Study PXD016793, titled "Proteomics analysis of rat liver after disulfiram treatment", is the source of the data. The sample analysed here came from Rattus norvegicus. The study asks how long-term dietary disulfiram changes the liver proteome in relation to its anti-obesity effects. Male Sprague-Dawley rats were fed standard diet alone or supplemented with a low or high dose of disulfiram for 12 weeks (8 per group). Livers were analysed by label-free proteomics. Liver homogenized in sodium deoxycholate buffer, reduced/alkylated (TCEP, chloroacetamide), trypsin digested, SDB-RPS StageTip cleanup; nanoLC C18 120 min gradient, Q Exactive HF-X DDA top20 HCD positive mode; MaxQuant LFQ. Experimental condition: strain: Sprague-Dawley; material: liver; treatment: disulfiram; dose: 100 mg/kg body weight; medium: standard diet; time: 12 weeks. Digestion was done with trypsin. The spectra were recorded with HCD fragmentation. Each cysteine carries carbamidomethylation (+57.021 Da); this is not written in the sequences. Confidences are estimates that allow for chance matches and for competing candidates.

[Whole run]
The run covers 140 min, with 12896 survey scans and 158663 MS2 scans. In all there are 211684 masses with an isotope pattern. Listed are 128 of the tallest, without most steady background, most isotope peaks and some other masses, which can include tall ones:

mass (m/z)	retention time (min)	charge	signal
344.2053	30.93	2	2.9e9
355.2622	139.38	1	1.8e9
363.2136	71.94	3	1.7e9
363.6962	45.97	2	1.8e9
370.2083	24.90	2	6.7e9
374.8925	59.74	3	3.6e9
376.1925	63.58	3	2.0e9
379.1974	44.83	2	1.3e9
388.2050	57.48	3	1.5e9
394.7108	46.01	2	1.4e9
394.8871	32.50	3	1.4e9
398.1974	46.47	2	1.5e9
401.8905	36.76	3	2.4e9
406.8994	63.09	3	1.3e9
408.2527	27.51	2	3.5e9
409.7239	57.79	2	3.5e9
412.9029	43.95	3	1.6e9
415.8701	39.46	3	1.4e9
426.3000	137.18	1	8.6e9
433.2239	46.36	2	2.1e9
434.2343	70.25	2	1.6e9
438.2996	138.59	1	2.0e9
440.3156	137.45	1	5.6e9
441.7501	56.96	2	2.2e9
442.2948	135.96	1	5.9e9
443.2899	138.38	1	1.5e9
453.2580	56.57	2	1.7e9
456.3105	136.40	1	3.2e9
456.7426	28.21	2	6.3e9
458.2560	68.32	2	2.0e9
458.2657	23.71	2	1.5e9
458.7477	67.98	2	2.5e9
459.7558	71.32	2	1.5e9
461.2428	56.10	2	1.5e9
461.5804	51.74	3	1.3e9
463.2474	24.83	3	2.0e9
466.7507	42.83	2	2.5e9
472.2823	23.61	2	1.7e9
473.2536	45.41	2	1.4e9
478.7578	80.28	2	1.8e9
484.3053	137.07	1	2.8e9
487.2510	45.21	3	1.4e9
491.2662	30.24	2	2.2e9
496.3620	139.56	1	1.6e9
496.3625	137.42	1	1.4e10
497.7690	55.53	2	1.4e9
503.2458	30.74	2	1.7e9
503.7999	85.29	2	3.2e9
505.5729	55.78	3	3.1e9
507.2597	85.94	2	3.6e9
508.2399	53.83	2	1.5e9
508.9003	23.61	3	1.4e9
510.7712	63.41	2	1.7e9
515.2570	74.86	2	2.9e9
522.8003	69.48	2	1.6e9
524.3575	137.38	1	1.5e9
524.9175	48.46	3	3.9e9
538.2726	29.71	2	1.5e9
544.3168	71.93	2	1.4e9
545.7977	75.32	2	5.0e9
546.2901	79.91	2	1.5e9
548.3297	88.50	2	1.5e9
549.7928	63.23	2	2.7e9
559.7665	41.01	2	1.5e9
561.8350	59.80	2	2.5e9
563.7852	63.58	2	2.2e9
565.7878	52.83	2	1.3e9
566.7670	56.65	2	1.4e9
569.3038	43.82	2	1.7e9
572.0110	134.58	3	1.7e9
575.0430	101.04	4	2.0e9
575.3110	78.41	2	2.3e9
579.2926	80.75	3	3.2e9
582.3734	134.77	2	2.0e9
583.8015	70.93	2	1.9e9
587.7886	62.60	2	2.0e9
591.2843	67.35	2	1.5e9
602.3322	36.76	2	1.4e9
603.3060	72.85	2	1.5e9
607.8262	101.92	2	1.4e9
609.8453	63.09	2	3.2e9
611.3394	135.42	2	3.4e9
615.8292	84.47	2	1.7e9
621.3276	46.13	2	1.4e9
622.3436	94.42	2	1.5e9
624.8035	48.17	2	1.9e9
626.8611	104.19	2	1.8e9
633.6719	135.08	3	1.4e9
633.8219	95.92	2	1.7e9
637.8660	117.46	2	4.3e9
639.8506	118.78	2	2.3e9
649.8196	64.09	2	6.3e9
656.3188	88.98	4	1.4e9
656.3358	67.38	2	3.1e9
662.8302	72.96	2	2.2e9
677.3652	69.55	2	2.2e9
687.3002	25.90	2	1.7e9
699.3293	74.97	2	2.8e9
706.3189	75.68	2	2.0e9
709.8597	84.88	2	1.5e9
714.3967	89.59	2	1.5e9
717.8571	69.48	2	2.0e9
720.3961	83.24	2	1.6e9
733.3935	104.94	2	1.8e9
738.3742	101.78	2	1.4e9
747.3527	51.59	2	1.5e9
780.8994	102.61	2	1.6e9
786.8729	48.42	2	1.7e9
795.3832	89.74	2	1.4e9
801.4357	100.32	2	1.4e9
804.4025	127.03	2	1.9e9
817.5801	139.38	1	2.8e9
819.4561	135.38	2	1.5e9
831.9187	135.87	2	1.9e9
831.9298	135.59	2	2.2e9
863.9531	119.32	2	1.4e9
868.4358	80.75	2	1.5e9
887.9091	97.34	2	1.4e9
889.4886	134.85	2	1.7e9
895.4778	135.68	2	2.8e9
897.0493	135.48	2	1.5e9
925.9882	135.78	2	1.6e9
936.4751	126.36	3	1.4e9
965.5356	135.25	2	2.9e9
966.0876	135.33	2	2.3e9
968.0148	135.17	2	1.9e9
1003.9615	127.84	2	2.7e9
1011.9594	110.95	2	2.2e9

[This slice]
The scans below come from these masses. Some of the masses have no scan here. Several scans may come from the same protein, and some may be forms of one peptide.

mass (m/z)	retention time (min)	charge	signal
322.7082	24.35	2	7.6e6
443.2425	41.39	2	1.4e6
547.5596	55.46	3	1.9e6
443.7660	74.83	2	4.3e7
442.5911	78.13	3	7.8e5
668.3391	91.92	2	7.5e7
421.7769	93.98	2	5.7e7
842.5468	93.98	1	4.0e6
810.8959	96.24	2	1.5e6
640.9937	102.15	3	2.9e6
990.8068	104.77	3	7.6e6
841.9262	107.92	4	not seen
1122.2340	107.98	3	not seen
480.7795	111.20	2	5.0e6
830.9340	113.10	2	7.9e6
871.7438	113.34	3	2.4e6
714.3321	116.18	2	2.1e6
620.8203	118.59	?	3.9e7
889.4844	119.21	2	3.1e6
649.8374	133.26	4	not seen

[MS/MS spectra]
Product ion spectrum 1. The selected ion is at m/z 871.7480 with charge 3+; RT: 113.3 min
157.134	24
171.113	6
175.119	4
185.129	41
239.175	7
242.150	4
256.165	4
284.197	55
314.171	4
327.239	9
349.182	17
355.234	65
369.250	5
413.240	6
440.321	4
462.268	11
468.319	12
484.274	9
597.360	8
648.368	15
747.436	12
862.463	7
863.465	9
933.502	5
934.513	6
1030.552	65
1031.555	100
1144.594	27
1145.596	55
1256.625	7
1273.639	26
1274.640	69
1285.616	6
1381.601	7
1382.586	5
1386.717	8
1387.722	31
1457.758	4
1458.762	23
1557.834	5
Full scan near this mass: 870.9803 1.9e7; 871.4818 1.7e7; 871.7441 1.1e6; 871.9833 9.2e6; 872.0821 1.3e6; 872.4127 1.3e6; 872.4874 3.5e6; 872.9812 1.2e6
Ranking: not identified
Several fragments fit a peptide of similar m/z: AIVAIENPADVSVISSR (2+), giving 175.119: y(1); 185.129: b(2); 284.197: b(3); 349.182: y(3); 355.234: b(4); 462.268: y(4); 468.319: b(5); 597.360: b(6); 648.368: y(6); 747.436: y(7); 862.463: y(8); 933.502: y(9); 1030.552: y(10); 1144.594: y(11); 1273.639: y(12); 1386.717: y(13); 1457.758: y(14)

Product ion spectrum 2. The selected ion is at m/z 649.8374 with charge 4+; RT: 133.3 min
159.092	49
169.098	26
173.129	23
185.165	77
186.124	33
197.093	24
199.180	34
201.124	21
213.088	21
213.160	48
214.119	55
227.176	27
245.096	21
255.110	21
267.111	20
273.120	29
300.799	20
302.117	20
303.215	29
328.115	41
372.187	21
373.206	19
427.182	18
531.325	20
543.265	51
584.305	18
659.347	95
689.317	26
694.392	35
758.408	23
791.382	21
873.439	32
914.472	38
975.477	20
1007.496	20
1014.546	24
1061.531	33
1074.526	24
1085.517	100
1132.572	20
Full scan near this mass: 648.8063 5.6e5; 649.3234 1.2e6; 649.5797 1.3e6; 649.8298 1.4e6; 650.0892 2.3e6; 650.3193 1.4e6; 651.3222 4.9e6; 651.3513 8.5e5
Ranking:
1. EHWVHILVPM(ox)GFAFGYYLDRK via the M+2 peak 85%
Fragment annotation: 159.092: imm. W; 914.472: y(7); 694.392: y(5); 1061.531: y(8); 303.215: y(2); 689.317: b(5); 1014.546: b(8); 302.117: internal PM(ox)G; 267.111: b(2); 531.325: y(4); 1132.572: y(9)

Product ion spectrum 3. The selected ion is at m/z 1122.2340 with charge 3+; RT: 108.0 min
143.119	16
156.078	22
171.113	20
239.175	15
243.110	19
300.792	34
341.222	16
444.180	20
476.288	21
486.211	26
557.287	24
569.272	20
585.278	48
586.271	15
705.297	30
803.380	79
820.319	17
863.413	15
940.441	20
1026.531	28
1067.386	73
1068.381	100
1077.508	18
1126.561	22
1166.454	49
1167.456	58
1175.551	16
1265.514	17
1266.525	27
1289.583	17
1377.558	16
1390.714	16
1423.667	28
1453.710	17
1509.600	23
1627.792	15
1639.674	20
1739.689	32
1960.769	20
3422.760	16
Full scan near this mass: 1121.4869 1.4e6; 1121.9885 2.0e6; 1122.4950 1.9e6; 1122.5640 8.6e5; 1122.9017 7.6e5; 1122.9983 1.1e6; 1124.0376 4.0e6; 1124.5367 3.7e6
Ranking:
1. YQGHVGASLIVGGVDLNGPQLYSVHPHGSYSR 90%
Fragment annotation: 803.380: y(7); 585.278: b(5); 1026.531: b(10); 486.211: b(4); 557.287: a(5); 1126.561: y(10); 940.441: y(8); 569.272: y(5); 1289.583: y(11); 1390.714: y(27)²⁺; 1627.792: y(14)

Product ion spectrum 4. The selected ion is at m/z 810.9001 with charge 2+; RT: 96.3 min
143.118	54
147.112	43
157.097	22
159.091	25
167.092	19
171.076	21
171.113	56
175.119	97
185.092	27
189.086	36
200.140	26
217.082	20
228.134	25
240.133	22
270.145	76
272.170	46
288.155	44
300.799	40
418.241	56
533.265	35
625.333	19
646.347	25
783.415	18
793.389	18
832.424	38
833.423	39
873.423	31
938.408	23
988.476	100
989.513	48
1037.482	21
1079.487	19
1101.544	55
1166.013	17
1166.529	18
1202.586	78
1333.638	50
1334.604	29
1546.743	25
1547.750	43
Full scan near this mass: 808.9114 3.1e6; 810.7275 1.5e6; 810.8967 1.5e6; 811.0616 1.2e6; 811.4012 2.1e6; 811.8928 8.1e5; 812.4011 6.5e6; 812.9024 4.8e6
Ranking:
1. TSVMTLDETEELPR 90%
Fragment annotation: 988.476: y(8); 175.119: y(1); 1202.586: y(10); 270.145: b(3)-H2O; 1101.544: y(9); 1333.638: y(11); 272.170: y(2); 288.155: b(3); 189.086: b(2); 873.423: y(7); 171.076: b(2)-H2O; 625.333: y(5)-H2O

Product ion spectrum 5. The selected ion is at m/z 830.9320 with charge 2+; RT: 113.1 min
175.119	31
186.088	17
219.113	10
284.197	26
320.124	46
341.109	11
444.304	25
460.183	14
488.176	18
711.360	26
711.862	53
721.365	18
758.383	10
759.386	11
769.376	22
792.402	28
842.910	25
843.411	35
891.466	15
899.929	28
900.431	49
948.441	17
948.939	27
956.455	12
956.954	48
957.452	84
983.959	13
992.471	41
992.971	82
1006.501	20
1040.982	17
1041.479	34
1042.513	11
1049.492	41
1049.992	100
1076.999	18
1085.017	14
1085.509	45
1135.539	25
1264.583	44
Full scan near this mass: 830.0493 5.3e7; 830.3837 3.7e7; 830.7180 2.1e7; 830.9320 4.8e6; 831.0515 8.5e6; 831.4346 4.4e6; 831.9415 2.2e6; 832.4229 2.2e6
Ranking:
1. LGLIEEDVASSCVLR 99%
Fragment annotation: 1264.583: y(11); 175.119: y(1); 792.402: y(7); 284.197: b(3); 1135.539: y(10); 1006.501: y(9); 721.365: y(6); 891.466: y(8)

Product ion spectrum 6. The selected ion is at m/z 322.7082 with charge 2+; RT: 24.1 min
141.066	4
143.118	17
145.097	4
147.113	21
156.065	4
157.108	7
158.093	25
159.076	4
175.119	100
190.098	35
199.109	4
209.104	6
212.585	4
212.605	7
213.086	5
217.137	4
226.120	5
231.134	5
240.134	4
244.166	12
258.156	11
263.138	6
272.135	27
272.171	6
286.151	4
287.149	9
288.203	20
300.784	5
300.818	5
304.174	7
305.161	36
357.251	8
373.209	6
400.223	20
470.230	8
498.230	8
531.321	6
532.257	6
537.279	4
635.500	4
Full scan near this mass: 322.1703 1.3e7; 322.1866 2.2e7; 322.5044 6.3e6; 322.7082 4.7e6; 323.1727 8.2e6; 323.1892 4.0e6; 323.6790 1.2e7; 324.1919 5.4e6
Ranking: none found

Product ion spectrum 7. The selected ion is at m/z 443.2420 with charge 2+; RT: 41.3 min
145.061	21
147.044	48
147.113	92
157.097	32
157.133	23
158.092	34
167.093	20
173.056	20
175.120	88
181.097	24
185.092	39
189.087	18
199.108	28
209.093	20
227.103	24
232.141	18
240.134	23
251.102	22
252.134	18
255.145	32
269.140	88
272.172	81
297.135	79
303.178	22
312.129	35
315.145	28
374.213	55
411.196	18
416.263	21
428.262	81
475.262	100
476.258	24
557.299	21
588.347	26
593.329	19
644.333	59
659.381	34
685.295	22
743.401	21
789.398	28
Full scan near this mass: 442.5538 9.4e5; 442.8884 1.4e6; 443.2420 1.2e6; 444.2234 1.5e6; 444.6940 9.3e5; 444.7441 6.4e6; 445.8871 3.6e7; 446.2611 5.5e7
Ranking:
1. EPALTAAGR 99%
Fragment annotation: 475.262: y(5); 175.120: y(1); 374.213: y(4); 659.381: y(7); 158.092: y(1)-NH3; 199.108: a(2); 588.347: y(6); 227.103: b(2); 303.178: y(3); 209.093: b(2)-H2O; 232.141: y(2)

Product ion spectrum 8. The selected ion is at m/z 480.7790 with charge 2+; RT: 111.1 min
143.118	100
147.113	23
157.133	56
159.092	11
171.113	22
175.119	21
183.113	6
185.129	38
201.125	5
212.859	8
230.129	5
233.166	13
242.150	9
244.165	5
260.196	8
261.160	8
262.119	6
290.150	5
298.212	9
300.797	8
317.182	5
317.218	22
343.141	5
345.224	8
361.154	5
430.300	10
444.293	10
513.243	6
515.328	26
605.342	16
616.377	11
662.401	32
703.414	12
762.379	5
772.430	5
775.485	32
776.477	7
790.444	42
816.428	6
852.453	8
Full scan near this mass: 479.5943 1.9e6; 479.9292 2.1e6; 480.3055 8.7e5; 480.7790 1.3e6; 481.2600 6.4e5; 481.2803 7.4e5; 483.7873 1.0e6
Ranking:
1. GLSSWLGLK 99%
Fragment annotation: 143.118: a(2); 790.444: y(7); 147.113: y(1); 171.113: b(2); 317.218: y(3); 703.414: y(6); 616.377: y(5); 159.092: imm. W; 430.300: y(4); 260.196: y(2); 183.113: internal LS-H2O; 513.243: b(5)-H2O; 772.430: y(7)-H2O; 201.125: internal LS
Likely co-fragmented peptide: AILFAVVAR (2+), giving 175.119: y(1); 185.129: b(2); 298.212: b(3); 345.224: y(3); 444.293: y(4); 515.328: y(5); 662.401: y(6); 775.485: y(7)

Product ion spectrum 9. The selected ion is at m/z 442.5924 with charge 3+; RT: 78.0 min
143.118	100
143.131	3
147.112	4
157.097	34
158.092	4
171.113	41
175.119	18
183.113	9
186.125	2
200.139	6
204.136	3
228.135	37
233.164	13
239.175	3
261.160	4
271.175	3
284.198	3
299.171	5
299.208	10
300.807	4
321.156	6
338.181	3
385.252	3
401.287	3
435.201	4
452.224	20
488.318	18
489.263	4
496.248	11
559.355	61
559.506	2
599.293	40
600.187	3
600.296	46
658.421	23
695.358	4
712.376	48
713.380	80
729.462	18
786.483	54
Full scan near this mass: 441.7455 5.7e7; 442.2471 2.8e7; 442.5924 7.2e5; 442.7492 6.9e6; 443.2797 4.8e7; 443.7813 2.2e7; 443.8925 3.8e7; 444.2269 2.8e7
Ranking: not identified
Several fragments fit a peptide of similar m/z: VGAVASLIR (2+), giving 157.097: b(2); 175.119: y(1); 228.135: b(3); 401.287: y(3); 488.318: y(4); 559.355: y(5); 658.421: y(6); 729.462: y(7); 786.483: y(8)

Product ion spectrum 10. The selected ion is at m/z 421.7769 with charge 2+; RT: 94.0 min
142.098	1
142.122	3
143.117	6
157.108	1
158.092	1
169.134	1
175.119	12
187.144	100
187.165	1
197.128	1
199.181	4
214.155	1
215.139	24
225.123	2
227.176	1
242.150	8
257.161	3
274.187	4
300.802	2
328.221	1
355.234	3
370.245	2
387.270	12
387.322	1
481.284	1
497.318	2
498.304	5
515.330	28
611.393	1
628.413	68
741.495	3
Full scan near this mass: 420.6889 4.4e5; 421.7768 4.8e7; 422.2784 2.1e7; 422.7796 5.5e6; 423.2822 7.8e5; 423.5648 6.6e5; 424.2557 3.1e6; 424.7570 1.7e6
Ranking:
1. TLLQLVR 99%
Fragment annotation: 187.144: a(2); 628.413: y(5); 515.330: y(4); 215.139: b(2); 387.270: y(3); 175.119: y(1); 242.150: internal LQ; 498.304: y(4)-NH3; 274.187: y(2); 199.181: internal LL-CO; 355.234: internal LLQ; 741.495: y(6); 257.161: y(2)-NH3; 370.245: y(3)-NH3; 497.318: y(4)-H2O; 214.155: internal LQ-CO; 227.176: internal LL; 197.128: b(2)-H2O; 611.393: y(5)-NH3; 328.221: b(3); 157.108: y(1)-H2O; 158.092: y(1)-NH3

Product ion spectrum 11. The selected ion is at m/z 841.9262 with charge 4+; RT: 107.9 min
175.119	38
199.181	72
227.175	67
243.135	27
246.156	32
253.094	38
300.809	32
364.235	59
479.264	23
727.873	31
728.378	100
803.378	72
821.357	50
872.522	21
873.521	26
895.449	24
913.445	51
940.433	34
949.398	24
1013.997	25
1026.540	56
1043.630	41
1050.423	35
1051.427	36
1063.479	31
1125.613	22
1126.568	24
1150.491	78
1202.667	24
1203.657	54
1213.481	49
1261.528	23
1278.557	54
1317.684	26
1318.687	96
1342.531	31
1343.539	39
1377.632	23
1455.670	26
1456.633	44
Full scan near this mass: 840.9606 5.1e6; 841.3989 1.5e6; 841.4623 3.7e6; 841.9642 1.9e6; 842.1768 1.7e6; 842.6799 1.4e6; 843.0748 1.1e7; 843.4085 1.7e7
Same neutral mass as scan 3, in a different charge state and at about the same time. The peaks in common include that scan's b(10), y(7) and y(8).
Ranking:
1. YQGHVGASLIVGGVDLNGPQLYSVHPHGSYSR 60%
Fragment annotation: 803.378: y(7); 1026.540: b(10); 913.445: b(9); 175.119: y(1); 940.433: y(8); 1317.684: y(25)-H2O²⁺; 1013.997: y(18)²⁺; 895.449: b(9)-H2O; 1125.613: b(11)

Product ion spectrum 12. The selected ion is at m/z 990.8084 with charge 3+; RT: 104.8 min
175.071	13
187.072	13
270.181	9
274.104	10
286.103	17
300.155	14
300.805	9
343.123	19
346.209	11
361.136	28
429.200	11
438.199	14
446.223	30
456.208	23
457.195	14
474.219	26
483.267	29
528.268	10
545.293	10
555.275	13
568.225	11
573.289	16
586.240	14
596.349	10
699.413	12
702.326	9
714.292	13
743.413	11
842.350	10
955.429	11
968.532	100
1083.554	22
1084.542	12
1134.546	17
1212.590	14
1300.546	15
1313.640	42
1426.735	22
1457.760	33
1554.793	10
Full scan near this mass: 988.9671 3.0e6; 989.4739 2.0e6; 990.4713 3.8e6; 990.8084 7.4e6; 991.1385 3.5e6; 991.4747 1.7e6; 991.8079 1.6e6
Ranking:
1. SSEGLVEPTEEEEQLTEDPQFLHQAK 90%
Fragment annotation: 968.532: y(8); 1313.640: y(11); 446.223: a(5); 483.267: y(4); 361.136: b(4); 474.219: b(5); 456.208: b(5)-H2O; 1426.735: y(12); 1083.554: y(9); 343.123: b(4)-H2O; 286.103: b(3)-H2O; 573.289: b(6); 586.240: internal PTEEE; 1212.590: y(10); 457.195: internal EPTE; 300.155: internal EGL; 187.072: internal EG; 175.071: b(2); 555.275: b(6)-H2O; 743.413: y(6); 346.209: y(3); 1554.793: y(13); 545.293: a(6); 596.349: y(5); 274.104: internal SEG; 270.181: internal GLV; 702.326: b(7)

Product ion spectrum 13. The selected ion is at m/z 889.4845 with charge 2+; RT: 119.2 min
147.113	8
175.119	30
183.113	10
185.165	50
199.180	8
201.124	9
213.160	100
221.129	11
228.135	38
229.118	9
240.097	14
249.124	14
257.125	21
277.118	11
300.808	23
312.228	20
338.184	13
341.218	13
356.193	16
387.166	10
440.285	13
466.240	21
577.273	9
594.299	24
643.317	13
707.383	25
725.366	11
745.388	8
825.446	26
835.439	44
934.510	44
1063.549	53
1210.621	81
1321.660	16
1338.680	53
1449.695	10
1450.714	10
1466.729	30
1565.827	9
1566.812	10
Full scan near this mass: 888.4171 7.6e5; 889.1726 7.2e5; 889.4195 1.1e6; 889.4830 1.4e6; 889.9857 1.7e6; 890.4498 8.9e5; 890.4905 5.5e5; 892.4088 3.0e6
Ranking:
1. VLVQQFEVQLQQYR 99%
Fragment annotation: 213.160: b(2); 1210.621: y(9); 1338.680: y(10); 1063.549: y(8); 185.165: a(2); 835.439: y(6); 934.510: y(7); 228.135: internal VQ; 1466.729: y(11); 175.119: y(1); 707.383: y(5); 594.299: y(4); 466.240: y(3); 257.125: internal QQ; 312.228: b(3); 356.193: internal VQQ; 1321.660: y(10)-NH3; 249.124: internal FE-CO; 341.218: internal LVQ; 338.184: y(2); 440.285: b(4); 277.118: internal FE; 201.124: internal EV-CO; 577.273: y(4)-NH3; 229.118: internal EV

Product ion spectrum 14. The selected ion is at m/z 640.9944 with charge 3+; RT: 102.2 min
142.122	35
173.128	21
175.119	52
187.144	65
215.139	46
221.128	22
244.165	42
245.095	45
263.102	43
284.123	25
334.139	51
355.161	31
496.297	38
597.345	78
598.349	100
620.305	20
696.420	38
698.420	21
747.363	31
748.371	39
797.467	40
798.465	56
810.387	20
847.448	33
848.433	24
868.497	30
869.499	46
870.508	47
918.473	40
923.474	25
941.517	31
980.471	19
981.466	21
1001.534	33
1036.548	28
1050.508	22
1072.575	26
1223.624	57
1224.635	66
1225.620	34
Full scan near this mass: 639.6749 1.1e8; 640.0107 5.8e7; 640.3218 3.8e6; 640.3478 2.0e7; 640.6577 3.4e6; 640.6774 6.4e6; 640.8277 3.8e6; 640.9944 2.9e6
Ranking: no peptide assigned

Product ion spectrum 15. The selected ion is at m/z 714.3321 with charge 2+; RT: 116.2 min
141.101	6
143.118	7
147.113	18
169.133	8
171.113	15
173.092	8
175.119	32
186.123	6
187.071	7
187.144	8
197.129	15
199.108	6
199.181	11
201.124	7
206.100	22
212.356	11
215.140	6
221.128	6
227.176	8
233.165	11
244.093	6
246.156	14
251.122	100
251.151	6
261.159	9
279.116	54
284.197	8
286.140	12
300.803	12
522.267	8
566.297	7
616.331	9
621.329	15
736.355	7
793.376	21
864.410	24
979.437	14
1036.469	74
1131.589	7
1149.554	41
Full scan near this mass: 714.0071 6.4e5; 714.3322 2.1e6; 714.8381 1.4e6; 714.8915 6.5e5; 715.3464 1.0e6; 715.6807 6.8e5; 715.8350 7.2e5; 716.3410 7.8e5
Ranking:
1. MFLGDAGDVFEAR 99%
Fragment annotation: 251.122: a(2); 1036.469: y(10); 279.116: b(2); 1149.554: y(11); 175.119: y(1); 864.410: y(8); 793.376: y(7); 621.329: y(5); 171.113: internal LG; 246.156: y(2); 979.437: y(9); 286.140: internal LGD; 233.165: internal FL-CO; 261.159: internal FL; 522.267: y(4); 143.118: internal LG-CO; 736.355: y(6); 187.071: internal DA; 244.093: internal GDA

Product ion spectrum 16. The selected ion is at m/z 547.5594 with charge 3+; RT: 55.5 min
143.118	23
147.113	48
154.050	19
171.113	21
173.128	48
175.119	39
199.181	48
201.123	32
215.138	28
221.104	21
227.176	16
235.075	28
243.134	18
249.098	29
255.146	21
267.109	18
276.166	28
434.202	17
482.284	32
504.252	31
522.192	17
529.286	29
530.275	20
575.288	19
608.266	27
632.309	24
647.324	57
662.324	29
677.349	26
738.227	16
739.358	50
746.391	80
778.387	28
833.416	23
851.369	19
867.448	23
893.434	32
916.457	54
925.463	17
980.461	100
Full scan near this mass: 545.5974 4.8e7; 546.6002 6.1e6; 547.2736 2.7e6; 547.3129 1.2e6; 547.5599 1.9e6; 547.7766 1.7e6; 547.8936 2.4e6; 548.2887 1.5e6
Ranking:
1. HQAFEAELSANQSR and an iron(III) ion in place of three protons (+52.911 Da), position not fixed by the fragments 40%
Fragment annotation: 175.119: y(1); 504.252: y(4); 249.098: b(2)-NH3; 662.324: y(6); 575.288: y(5)

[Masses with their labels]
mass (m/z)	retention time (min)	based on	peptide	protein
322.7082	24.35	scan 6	not assigned	-
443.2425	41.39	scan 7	EPALTAAGR	Irf2bp2
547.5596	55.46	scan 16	HQAFEAELSANQSR plus an iron(III) ion in place of three protons (+52.911 Da), site not determined (only a guess)	Sptan1, if the peptide is right
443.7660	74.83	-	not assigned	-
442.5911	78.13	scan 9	not assigned	-
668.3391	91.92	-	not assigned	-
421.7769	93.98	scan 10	TLLQLVR	Ndufb1
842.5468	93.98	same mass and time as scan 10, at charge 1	TLLQLVR	Ndufb1
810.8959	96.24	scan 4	TSVMTLDETEELPR	Nup107
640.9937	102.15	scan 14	not assigned	-
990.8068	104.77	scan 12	SSEGLVEPTEEEEQLTEDPQFLHQAK	Syap1
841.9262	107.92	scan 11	YQGHVGASLIVGGVDLNGPQLYSVHPHGSYSR (uncertain)	Psmb10, if the peptide is right
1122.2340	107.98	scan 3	YQGHVGASLIVGGVDLNGPQLYSVHPHGSYSR	Psmb10
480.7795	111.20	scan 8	GLSSWLGLK	Syap1
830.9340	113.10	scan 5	LGLIEEDVASSCVLR	Srrm2
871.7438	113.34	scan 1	not assigned	-
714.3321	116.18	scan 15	MFLGDAGDVFEAR	Nup58
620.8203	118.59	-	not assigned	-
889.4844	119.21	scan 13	VLVQQFEVQLQQYR	Nup58
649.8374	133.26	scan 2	EHWVHILVPM(ox)GFAFGYYLDRK via the M+2 peak	Ndufb1

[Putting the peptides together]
- Scans 2 and 10: 2 peptides of NADH dehydrogenase [ubiquinone] 1 beta subcomplex subunit 1 (Ndufb1, P0DN35). These scans cover residues 2-29 of its 57 residues.
- Scans 8 and 12: 2 peptides of Synapse-associated protein 1 (Syap1, A6K2N4). These scans cover residues 4-12 and 39-64 of its 360 residues.
- Scans 13 and 15: 2 peptides of Nucleoporin p58/p45 (Nup58, P70581). These scans cover residues 334-347 and 409-421 of its 585 residues.